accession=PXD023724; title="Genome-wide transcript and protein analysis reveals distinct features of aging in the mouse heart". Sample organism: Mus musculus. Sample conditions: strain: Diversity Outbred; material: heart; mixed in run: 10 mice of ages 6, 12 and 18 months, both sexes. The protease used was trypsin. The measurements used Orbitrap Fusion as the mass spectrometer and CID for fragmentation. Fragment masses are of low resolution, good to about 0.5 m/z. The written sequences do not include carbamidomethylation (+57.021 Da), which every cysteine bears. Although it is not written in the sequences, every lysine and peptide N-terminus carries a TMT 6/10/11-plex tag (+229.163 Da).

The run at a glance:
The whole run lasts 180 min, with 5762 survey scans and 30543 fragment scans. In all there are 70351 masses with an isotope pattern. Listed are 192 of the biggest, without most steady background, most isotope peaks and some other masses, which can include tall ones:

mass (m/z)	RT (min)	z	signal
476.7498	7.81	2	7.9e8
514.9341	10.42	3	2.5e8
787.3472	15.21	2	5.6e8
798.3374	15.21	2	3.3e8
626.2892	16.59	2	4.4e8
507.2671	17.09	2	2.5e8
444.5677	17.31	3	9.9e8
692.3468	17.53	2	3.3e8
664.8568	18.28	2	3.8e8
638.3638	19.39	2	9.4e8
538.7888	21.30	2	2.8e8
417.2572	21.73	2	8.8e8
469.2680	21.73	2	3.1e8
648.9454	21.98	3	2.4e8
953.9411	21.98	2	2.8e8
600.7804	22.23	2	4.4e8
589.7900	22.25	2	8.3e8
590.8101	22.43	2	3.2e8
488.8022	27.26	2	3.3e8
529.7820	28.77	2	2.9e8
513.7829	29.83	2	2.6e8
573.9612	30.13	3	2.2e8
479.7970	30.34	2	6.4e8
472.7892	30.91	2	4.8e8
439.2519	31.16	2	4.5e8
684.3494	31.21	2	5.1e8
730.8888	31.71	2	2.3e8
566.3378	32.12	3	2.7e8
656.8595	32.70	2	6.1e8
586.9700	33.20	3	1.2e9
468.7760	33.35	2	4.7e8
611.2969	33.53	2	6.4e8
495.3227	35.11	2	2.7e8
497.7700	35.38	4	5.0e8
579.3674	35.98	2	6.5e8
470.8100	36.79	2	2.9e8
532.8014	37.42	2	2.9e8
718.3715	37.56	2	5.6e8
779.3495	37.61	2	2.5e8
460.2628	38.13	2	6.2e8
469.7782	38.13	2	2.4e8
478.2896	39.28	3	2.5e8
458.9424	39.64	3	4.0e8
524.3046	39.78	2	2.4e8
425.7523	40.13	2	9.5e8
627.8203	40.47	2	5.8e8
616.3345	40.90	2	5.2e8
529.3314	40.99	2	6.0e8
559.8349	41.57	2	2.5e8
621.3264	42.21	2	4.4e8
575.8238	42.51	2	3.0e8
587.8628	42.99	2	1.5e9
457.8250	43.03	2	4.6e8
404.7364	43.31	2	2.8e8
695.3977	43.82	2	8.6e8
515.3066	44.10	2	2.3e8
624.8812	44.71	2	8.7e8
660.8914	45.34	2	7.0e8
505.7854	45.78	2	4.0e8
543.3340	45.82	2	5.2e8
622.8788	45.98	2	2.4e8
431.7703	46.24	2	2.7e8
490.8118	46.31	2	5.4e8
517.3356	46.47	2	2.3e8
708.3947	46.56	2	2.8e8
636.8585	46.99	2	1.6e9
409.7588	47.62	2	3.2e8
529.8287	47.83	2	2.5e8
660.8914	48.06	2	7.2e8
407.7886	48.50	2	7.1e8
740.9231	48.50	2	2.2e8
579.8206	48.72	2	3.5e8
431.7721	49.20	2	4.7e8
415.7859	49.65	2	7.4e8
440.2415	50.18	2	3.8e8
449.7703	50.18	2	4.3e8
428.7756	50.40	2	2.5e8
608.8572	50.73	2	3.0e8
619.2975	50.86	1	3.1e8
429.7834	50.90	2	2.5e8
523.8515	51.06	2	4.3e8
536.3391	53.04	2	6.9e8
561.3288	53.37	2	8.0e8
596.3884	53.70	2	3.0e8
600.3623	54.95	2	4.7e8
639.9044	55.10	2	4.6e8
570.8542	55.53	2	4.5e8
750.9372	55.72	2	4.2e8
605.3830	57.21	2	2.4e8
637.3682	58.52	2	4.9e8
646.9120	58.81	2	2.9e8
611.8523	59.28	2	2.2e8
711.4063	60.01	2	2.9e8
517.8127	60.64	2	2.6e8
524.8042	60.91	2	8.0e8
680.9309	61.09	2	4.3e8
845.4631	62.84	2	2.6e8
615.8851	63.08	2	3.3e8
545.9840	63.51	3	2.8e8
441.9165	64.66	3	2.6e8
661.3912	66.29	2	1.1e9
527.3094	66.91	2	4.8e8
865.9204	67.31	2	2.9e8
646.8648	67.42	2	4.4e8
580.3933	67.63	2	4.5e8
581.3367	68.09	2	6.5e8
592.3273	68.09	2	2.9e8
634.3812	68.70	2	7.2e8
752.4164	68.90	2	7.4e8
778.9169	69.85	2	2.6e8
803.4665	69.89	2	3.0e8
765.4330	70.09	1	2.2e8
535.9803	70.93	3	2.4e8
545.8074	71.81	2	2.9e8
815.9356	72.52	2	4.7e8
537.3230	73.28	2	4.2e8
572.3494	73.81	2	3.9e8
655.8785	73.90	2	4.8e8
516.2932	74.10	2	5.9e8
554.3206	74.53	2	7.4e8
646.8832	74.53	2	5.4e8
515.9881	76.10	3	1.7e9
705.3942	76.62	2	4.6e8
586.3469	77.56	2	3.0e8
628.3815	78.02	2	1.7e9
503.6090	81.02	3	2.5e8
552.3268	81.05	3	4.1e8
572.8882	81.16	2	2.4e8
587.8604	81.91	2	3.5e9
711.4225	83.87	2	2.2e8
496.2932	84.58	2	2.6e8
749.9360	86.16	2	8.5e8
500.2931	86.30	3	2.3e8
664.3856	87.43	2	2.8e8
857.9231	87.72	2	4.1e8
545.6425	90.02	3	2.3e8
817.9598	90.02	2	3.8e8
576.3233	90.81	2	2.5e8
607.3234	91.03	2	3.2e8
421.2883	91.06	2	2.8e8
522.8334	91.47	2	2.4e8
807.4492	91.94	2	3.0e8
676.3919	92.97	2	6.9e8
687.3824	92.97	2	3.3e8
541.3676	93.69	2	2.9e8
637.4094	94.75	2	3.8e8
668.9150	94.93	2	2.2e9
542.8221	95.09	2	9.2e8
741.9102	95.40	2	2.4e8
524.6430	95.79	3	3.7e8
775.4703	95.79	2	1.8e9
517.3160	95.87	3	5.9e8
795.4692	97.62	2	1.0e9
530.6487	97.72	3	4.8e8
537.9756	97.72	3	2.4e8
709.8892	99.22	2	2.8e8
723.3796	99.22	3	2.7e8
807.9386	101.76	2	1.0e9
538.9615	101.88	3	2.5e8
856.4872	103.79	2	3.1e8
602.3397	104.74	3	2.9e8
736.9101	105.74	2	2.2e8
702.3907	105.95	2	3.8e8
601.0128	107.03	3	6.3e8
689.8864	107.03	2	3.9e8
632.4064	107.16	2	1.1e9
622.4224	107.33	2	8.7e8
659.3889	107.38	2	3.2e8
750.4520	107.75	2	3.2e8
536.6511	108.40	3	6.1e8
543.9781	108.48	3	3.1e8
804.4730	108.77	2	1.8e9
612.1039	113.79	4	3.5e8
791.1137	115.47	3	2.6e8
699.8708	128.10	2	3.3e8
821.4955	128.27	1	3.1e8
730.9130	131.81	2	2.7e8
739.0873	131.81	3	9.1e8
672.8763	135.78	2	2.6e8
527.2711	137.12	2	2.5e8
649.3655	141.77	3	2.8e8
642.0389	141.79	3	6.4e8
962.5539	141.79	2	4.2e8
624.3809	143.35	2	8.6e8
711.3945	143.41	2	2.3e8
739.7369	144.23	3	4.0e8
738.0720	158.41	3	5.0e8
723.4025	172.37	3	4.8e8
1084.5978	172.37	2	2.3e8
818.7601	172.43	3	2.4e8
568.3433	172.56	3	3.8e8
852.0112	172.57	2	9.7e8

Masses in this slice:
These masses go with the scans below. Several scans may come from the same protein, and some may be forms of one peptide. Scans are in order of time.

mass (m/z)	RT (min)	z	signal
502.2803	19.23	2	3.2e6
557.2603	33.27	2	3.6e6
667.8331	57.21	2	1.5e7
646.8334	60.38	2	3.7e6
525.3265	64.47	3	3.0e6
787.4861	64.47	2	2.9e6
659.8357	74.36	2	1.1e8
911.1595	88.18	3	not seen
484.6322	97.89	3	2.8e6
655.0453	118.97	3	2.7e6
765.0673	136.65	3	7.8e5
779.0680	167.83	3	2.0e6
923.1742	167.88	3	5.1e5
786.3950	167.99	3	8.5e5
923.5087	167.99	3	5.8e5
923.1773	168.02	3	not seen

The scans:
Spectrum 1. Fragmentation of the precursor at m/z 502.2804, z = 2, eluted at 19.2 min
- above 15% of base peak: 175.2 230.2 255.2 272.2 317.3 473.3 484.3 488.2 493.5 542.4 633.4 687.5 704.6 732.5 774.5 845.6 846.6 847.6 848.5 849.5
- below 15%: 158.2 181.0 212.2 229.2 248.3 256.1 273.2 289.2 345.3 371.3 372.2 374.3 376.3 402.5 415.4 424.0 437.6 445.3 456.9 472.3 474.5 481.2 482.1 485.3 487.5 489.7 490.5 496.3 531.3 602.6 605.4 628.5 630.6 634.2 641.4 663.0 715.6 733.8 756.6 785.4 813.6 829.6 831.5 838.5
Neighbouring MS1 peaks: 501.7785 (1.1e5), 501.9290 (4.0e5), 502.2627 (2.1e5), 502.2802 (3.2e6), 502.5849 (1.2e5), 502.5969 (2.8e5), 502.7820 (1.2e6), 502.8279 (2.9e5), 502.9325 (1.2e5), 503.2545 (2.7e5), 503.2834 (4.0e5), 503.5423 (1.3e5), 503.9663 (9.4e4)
Peptide: SGVCVPR - confident
From: Apolipoprotein M (Apom, Q9Z1R3)
Fragment ions:
732.5 → b5
633.4 → b4
493.5 → precursor-18^2+
272.2 → y2
687.5 → y6
473.3 → b3
175.2 → y1
317.3 → b1
829.6 → b6
371.3 → y3
158.2 → y1-17
531.3 → y4
374.3 → b2
474.5 → b3 iso1
445.3 → a3
605.4 → a4
289.2 → a1
372.2 → y3 iso1

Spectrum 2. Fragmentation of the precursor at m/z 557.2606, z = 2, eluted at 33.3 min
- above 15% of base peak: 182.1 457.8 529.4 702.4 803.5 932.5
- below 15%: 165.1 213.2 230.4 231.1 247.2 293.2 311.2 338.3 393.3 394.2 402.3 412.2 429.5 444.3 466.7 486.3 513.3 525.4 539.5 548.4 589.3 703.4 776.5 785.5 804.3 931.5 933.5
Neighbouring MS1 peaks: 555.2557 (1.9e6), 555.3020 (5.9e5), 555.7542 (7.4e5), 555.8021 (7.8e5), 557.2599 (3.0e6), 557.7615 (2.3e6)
Peptide: DEDITEY - confident
From: Glutathione S-transferase kappa 1 (Gstk1, Q9DCM2)
Fragment ions:
932.5 → b6
803.5 → b5
702.4 → b4
182.1 → y1
293.2 → y2-18
412.2 → y3
548.4 → precursor-18^2+
311.2 → y2
933.5 → b6 iso1
165.1 → y1-17
785.5 → b5-18
804.3 → b5 iso1
589.3 → b3
703.4 → b4 iso1

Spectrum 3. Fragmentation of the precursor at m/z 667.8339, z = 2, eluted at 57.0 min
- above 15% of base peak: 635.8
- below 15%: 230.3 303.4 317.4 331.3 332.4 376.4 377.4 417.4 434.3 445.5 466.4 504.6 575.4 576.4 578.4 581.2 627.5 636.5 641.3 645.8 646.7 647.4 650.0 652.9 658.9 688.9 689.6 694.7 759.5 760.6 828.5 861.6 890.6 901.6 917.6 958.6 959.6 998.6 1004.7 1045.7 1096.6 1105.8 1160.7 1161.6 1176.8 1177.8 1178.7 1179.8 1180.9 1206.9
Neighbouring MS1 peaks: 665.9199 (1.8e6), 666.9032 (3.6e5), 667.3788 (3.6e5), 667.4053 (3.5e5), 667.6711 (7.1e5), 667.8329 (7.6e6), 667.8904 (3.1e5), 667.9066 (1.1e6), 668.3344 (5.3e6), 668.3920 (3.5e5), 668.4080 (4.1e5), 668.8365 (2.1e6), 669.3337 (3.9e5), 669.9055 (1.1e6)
Peptide: TYM[+15.9949]LFGSDR - fairly confident
From: Glutathione S-transferase kappa 1 (Gstk1, Q9DCM2)
Fragment ions:
1160.7 → b8
658.9 → precursor-18^2+
901.6 → b5
466.4 → a2
1161.6 → b8 iso1

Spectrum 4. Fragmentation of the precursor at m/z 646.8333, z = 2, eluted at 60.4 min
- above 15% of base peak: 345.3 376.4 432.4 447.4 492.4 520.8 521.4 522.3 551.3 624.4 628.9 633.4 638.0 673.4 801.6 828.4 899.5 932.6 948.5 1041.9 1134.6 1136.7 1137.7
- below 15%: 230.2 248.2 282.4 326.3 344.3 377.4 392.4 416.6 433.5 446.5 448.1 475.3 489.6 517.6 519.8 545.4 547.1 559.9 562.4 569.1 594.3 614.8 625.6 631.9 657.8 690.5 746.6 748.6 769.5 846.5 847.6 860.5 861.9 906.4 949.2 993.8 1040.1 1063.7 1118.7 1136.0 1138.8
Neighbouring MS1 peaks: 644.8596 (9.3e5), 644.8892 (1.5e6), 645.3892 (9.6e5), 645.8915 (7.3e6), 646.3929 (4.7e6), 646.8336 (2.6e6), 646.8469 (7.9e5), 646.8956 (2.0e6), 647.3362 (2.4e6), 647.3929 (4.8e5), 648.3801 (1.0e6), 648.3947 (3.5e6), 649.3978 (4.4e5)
Peptide: DSLQQMWR - confident
From: Transmembrane protein 177 (Tmem177, Q8BPE4)
Fragment ions:
932.6 → b6
673.4 → b4
948.5 → y7
345.3 → b1
638.0 → precursor-18^2+
801.6 → b5
432.4 → b2
492.4 → y3
1118.7 → b7
545.4 → b3
344.3 → y2-17
748.6 → y5

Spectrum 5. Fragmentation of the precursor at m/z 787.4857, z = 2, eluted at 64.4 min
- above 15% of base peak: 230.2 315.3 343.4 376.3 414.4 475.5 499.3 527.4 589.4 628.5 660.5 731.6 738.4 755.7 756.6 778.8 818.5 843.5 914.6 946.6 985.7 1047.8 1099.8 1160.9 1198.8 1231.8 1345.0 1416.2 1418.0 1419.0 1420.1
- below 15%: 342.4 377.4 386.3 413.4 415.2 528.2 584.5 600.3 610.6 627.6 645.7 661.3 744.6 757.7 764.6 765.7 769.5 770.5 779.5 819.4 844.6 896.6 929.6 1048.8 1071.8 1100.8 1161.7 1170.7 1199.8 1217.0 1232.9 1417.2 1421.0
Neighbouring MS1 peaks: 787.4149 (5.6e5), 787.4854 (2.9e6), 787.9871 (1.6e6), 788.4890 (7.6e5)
Peptide: IALTQSAANVK - confident
From: Homer protein homolog 2 (Homer2, Q9QWW1)
Fragment ions:
1047.8 → y8
376.3 → y1
414.4 → b2
1231.8 → y10
527.4 → b3
343.4 → b1
756.6 → b5
818.5 → y6
778.8 → precursor-18^2+
1160.9 → y9
1198.8 → b10
731.6 → y5
589.4 → y3
985.7 → b8
946.6 → y7
843.5 → b6
660.5 → y4
1099.8 → b9
628.5 → b4
914.6 → b7
475.5 → y2
315.3 → a1
819.4 → y6 iso1
1048.8 → y8 iso1
844.6 → b6 iso1
1232.9 → y10 iso1
757.7 → b5 iso1
929.6 → y7-17
1199.8 → b10 iso1
386.3 → a2
1161.7 → y9 iso1
1100.8 → b9 iso1
1071.8 → a9
896.6 → b7-18
415.2 → b2 iso1
610.6 → b4-18
377.4 → y1 iso1

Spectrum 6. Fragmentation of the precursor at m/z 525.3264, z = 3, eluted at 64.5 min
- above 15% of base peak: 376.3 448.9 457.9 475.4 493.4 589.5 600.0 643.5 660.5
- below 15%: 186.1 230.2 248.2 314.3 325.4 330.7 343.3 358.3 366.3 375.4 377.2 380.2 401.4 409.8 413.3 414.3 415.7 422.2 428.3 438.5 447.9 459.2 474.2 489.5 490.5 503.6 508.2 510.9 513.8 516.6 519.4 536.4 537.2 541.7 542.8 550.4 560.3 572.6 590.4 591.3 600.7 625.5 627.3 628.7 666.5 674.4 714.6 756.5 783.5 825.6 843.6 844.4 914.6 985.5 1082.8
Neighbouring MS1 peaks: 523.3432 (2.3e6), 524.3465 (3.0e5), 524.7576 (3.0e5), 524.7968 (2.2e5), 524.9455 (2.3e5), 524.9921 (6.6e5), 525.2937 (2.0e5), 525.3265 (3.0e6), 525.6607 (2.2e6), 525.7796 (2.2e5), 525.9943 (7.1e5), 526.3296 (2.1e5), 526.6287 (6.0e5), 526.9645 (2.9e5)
Same neutral mass as scan 5, in a different charge state and at about the same time. Recurring here: that scan's b5, b6, b7, b8, y1, y2, y3 and y4.
Peptide: IALTQSAANVK - confident
From: Homer protein homolog 2 (Homer2, Q9QWW1)
Fragment ions:
376.3 → y1
600.0 → b10^2+
589.5 → y3
448.9 → b7-18^2+
643.5 → y4-17
660.5 → y4
493.4 → b8^2+
475.4 → y2
457.9 → b7^2+
377.2 → y1 iso1
756.5 → b5
550.4 → b9^2+
414.3 → b2
914.6 → b7
413.3 → b6-18^2+
590.4 → y3 iso1
343.3 → b1
985.5 → b8
825.6 → b6-18
843.6 → b6

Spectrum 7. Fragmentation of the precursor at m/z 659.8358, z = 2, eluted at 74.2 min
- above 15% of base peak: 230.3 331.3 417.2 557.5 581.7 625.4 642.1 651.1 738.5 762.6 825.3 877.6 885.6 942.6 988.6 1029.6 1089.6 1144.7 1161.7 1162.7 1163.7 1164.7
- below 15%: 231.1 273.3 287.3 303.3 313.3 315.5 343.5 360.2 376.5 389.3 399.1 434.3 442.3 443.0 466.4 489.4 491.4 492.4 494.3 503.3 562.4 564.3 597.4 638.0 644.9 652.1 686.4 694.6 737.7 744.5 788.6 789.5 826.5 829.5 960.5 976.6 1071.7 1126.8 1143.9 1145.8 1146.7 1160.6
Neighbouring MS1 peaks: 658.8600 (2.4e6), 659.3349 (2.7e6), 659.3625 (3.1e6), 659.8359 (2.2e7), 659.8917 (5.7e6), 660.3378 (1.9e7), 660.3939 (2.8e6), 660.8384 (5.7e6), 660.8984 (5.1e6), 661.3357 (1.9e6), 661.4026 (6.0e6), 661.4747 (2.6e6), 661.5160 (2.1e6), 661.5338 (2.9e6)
Peptide: TYMLFGSDR - confident
From: Glutathione S-transferase kappa 1 (Gstk1, Q9DCM2)
Fragment ions:
1144.7 → b8
988.6 → y8
738.5 → b4
651.1 → precursor-18^2+
885.6 → b5
625.4 → b3
942.6 → b6
331.3 → b1
825.3 → y7
417.2 → y4-17
1029.6 → b7
694.6 → y6
303.3 → a1
494.3 → b2
434.3 → y4
466.4 → a2
597.4 → a3
1145.8 → b8 iso1
564.3 → y5-17
360.2 → y3-17
826.5 → y7 iso1

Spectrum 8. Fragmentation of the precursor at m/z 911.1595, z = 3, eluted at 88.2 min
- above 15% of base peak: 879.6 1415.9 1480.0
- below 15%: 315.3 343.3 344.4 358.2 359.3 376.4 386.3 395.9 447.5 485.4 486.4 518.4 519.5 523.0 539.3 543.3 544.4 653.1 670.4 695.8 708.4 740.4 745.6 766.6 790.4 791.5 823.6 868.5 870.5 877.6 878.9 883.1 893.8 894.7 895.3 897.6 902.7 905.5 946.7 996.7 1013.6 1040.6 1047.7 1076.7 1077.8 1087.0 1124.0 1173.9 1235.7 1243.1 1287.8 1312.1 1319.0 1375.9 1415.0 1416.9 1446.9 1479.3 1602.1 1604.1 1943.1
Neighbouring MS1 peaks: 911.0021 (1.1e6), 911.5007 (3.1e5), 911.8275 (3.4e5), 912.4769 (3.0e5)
Peptide: no confident match

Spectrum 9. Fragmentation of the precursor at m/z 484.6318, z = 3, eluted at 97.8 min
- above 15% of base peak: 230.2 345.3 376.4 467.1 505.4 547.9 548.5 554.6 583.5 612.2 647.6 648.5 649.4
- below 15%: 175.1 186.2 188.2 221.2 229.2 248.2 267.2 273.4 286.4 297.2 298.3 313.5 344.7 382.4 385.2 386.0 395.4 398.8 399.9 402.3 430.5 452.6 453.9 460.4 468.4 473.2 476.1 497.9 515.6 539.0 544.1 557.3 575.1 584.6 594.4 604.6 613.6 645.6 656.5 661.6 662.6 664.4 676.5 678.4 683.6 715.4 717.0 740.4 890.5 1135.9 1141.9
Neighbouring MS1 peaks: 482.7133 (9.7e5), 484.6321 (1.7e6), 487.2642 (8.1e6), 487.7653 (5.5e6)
Peptide: DIVVLGVEK, carrying a sodium ion in place of a proton (+21.982 Da) at an undetermined site - fairly confident
From: Proteasome subunit alpha type-7 (Psma7, Q9Z2U0)
Fragment ions:
345.3 → b1
376.4 → y1
554.6 → y8^2+
539.0 → b8^2+
385.2 → b5^2+
683.6 → y4
557.3 → b3
656.5 → b4
497.9 → y7^2+
398.8 → y5^2+

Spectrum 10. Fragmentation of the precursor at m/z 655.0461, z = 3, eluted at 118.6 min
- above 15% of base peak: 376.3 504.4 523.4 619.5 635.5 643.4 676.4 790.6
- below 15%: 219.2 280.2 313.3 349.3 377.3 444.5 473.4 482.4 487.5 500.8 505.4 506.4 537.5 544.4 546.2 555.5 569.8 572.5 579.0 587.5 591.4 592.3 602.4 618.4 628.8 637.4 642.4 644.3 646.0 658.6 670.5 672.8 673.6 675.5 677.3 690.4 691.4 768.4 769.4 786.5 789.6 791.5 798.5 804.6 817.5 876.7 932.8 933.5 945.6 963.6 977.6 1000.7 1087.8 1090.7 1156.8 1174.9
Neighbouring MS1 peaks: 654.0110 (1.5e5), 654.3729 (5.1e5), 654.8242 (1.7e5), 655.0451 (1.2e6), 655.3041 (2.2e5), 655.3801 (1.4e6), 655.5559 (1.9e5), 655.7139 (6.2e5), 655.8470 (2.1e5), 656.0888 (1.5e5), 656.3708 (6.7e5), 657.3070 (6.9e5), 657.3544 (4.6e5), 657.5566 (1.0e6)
Peptide: TQAIFPISSLGDQK - confident
From: Protein 4.2 (Epb42, P49222)
Fragment ions:
676.4 → y4
635.5 → b10-18^2+
376.3 → y1
790.6 → b5
619.5 → y3
643.4 → b4
504.4 → y2
1000.7 → b7
644.3 → b4 iso1
500.8 → b7^2+
789.6 → y5
487.5 → y2-17
677.3 → y4 iso1
444.5 → b6^2+
544.4 → b8^2+
1174.9 → b9
602.4 → y3-17
587.5 → y9^2+
377.3 → y1 iso1
1087.8 → b8
791.5 → b5 iso1
482.4 → y7^2+
963.6 → y7
876.7 → y6
945.6 → y7-18

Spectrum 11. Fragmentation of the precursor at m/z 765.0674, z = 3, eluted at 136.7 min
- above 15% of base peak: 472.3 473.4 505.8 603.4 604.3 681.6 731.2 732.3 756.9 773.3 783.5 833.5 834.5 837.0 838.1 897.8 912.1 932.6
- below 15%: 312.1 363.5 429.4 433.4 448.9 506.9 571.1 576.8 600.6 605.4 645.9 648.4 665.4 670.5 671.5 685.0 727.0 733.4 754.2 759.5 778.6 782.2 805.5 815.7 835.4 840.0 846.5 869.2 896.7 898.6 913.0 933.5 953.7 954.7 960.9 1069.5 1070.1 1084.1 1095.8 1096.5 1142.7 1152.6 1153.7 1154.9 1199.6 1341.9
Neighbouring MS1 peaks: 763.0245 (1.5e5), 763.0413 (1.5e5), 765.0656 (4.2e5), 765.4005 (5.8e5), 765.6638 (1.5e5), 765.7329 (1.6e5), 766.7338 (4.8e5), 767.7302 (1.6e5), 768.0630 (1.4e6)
Peptide: QAIQILGGMGYVTEMPAER - confident
From: Short-chain specific acyl-CoA dehydrogenase, mitochondrial (Acads, Q07417)
Fragment ions:
472.3 → y4
603.4 → y5
732.3 → y6
473.4 → y4 iso1
731.2 → b12^2+
833.5 → y7
681.6 → b11^2+
604.3 → y5 iso1
783.5 → b5
837.0 → b14-18^2+
932.6 → y8
670.5 → b4
733.4 → y6 iso1
896.7 → b6
576.8 → y10^2+
1152.6 → y10
429.4 → b2
671.5 → b4 iso1
953.7 → b7

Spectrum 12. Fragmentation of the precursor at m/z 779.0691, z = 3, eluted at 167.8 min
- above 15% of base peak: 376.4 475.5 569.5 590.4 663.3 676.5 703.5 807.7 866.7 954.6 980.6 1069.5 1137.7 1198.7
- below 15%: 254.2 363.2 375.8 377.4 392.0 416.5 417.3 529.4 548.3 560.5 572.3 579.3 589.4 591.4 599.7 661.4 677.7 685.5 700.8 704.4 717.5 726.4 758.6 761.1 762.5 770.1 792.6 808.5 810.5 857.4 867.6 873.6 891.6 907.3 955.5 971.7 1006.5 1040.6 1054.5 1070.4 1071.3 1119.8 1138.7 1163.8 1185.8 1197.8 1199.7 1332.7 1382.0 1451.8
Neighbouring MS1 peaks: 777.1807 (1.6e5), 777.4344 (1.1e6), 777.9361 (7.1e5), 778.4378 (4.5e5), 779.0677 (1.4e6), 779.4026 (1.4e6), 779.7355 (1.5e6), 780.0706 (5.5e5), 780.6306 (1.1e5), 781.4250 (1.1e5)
Peptide: ADIFMFDEPSSYLDVK - confident
From: ATP-binding cassette sub-family E member 1 (Abce1, P61222)
Fragment ions:
1198.7 → b8
376.4 → y1
807.7 → b5
590.4 → y3
703.5 → y4
475.5 → y2
954.6 → b6
1137.7 → y8
569.5 → y8^2+
980.6 → b15^2+
676.5 → b4
866.7 → y5
1069.5 → b7
1199.7 → b8 iso1
873.6 → b13^2+
971.7 → b15-18^2+
808.5 → b5 iso1
599.7 → b8^2+
704.4 → y4 iso1
591.4 → y3 iso1
1040.6 → y7
529.4 → b3
1451.8 → b11-18
685.5 → y4-18
560.5 → y8-18^2+
955.5 → b6 iso1
726.4 → b11-18^2+
1070.4 → b7 iso1
1138.7 → y8 iso1
377.4 → y1 iso1
867.6 → y5 iso1

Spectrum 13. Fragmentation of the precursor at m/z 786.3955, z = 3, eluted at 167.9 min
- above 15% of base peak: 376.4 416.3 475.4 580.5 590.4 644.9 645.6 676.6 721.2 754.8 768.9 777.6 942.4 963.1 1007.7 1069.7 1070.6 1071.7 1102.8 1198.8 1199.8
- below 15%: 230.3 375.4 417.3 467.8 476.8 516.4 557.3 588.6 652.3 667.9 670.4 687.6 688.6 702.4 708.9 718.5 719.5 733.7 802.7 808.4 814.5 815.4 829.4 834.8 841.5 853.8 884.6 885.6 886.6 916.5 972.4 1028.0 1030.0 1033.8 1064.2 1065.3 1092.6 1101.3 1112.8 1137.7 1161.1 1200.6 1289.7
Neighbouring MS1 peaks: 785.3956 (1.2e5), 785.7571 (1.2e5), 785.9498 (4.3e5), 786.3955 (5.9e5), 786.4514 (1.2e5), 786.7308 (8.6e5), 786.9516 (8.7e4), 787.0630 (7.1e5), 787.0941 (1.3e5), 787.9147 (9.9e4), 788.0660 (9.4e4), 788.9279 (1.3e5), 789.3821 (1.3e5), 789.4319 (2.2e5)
Compared with scan 12, this peptide measures about 21.98 Da heavier. Shared peaks include that scan's b4, b7, y1, y2, y3 and y8. Moved by the same mass, divided by the ion's charge: that scan's b13^2+ to 884.6.
Peptide: ADIFMFDEPSSYLDVK + a sodium ion in place of a proton (+21.982 Da) (site open) - fairly confident
From: ATP-binding cassette sub-family E member 1 (Abce1, P61222)
Fragment ions:
1069.7 → b7
475.4 → y2
644.9 → y9^2+
416.3 → b2
376.4 → y1
1070.6 → b7 iso1
590.4 → y3
676.6 → b4
884.6 → b13^2+
1137.7 → y8
841.5 → y12^2+
702.4 → y10^2+
417.3 → b2 iso1

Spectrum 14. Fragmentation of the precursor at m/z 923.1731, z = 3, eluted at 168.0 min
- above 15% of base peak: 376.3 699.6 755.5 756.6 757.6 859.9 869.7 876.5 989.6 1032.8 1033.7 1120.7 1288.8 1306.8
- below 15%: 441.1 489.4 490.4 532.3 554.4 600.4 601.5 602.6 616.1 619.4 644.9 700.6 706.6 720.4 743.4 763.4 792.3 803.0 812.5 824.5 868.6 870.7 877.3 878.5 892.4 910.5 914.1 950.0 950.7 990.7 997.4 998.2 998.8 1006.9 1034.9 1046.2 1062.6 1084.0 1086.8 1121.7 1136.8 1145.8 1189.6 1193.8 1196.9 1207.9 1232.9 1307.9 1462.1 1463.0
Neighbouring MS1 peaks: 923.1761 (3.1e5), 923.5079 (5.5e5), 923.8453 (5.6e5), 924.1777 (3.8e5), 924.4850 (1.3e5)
Peptide: ACASTGVIMSVNN[+0.9840]SLYLGPILK - tentative; ACASTGVIMSVN[+0.9840]NSLYLGPILK - tentative
These differ only in where the modification sits.
From: Short-chain specific acyl-CoA dehydrogenase, mitochondrial (Acads, Q07417)
Fragment ions for the leading candidate:
756.6 → y5
869.7 → y6
1032.8 → y7
699.6 → y4
1120.7 → b9
876.5 → b7
989.6 → b8
1306.8 → b11
376.3 → y1
1033.7 → y7 iso1
1288.8 → b11-18
757.6 → y5 iso1
950.0 → b16^2+
644.9 → b11-18^2+
877.3 → b7 iso1
700.6 → y4 iso1
489.4 → y2
1121.7 → b9 iso1
532.3 → b3
1232.9 → y9
1145.8 → y8
1006.9 → b17^2+
720.4 → b5
870.7 → y6 iso1
803.0 → b14-18^2+
868.6 → b15^2+
1307.9 → b11 iso1
990.7 → b8 iso1
824.5 → y13^2+
619.4 → b4
1196.9 → b21^2+
1189.6 → b10-18

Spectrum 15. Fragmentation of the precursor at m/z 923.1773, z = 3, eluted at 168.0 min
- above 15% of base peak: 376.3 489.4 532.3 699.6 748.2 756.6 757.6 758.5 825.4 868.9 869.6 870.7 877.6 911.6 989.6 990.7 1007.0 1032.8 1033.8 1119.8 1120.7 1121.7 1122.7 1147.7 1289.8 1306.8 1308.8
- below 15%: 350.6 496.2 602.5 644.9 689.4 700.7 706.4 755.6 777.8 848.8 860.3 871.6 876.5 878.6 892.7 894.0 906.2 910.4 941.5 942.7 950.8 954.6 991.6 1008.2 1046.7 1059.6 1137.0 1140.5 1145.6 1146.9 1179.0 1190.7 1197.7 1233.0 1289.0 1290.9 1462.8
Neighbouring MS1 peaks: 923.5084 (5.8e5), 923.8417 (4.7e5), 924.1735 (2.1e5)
Peptide: ACASTGVIMSVNN[+0.9840]SLYLGPILK - tentative; ACASTGVIMSVN[+0.9840]NSLYLGPILK - tentative; ACASTGVIMSVNNSLYLGPILK with an M+1 precursor - doubtful
From: Short-chain specific acyl-CoA dehydrogenase, mitochondrial (Acads, Q07417)
Fragment ions for the leading candidate:
756.6 → y5
757.6 → y5 iso1
1032.8 → y7
869.6 → y6
989.6 → b8
376.3 → y1
1033.8 → y7 iso1
699.6 → y4
1120.7 → b9
532.3 → b3
1306.8 → b11
489.4 → y2
1233.0 → y9
700.7 → y4 iso1
876.5 → b7
644.9 → b11-18^2+
350.6 → y4^2+
1140.5 → b20^2+
602.5 → y3

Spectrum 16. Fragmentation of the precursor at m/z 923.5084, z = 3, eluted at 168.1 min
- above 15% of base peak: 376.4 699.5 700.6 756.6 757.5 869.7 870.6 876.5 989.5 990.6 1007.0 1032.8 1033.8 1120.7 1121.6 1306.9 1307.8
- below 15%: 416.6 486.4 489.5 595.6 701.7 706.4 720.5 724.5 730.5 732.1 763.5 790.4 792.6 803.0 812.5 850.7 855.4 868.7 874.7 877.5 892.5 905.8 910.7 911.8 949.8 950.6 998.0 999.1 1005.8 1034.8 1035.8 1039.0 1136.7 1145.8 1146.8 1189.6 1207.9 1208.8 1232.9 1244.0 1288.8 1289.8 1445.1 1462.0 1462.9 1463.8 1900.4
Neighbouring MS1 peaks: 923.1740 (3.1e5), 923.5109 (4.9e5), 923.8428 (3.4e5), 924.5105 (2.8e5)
Peptide: ACASTGVIMSVNN[+0.9840]SLYLGPILK with an M+1 precursor - tentative; ACASTGVIMSVN[+0.9840]NSLYLGPILK with an M+1 precursor - doubtful
From: Short-chain specific acyl-CoA dehydrogenase, mitochondrial (Acads, Q07417)
Fragment ions for the leading candidate:
756.6 → y5
1120.7 → b9
757.5 → y5 iso1
699.5 → y4
869.7 → y6
1032.8 → y7
989.5 → b8
876.5 → b7
1007.0 → b17^2+
1306.9 → b11
990.6 → b8 iso1
870.6 → y6 iso1
700.6 → y4 iso1
1033.8 → y7 iso1
1121.6 → b9 iso1
376.4 → y1
489.5 → y2
877.5 → b7 iso1
1462.0 → y11
1207.9 → b10
998.0 → b17-18^2+ or b17-17^2+
1288.8 → b11-18
1189.6 → b10-18
1145.8 → y8
1232.9 → y9
1146.8 → y8 iso1
720.5 → b5
803.0 → b14-18^2+
868.7 → b15^2+
1289.8 → b11-18 iso1

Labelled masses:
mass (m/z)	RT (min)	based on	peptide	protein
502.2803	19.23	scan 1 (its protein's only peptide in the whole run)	SGVCVPR	Apom (rests on one peptide)
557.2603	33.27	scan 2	DEDITEY	Gstk1
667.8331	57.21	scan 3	TYM[+15.9949]LFGSDR	Gstk1
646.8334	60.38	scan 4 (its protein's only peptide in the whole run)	DSLQQMWR	Tmem177 (rests on one peptide)
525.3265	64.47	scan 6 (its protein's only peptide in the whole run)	IALTQSAANVK	Homer2 (rests on one peptide)
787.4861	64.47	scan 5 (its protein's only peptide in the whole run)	IALTQSAANVK	Homer2 (rests on one peptide)
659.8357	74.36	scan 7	TYMLFGSDR	Gstk1
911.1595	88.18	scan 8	unlabelled	-
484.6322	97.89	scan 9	DIVVLGVEK plus a sodium ion in place of a proton (+21.982 Da), site not determined	Psma7
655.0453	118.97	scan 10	TQAIFPISSLGDQK	Epb42
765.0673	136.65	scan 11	QAIQILGGMGYVTEMPAER	Acads
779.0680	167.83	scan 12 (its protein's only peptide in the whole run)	ADIFMFDEPSSYLDVK	Abce1 (rests on one peptide)
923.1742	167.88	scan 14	ACASTGVIMSVNN[+0.9840]SLYLGPILK (site uncertain)	Acads
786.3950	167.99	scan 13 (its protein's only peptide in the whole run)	ADIFMFDEPSSYLDVK + a sodium ion in place of a proton (+21.982 Da) (site open)	Abce1 (rests on one peptide)
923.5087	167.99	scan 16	ACASTGVIMSVNN[+0.9840]SLYLGPILK with an M+1 precursor (uncertain)	Acads
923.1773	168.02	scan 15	ACASTGVIMSVNN[+0.9840]SLYLGPILK (modification uncertain)	Acads

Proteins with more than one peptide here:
- Scans 2, 3 and 7: 2 peptides of Glutathione S-transferase kappa 1 (Gstk1, Q9DCM2). These scans cover residues 129-135 and 194-202 of its 226 residues.
- Scans 11, 14, 15 and 16: 2 peptides of Short-chain specific acyl-CoA dehydrogenase, mitochondrial (Acads, Q07417). These scans cover residues 108-129 and 362-380 of its 412 residues.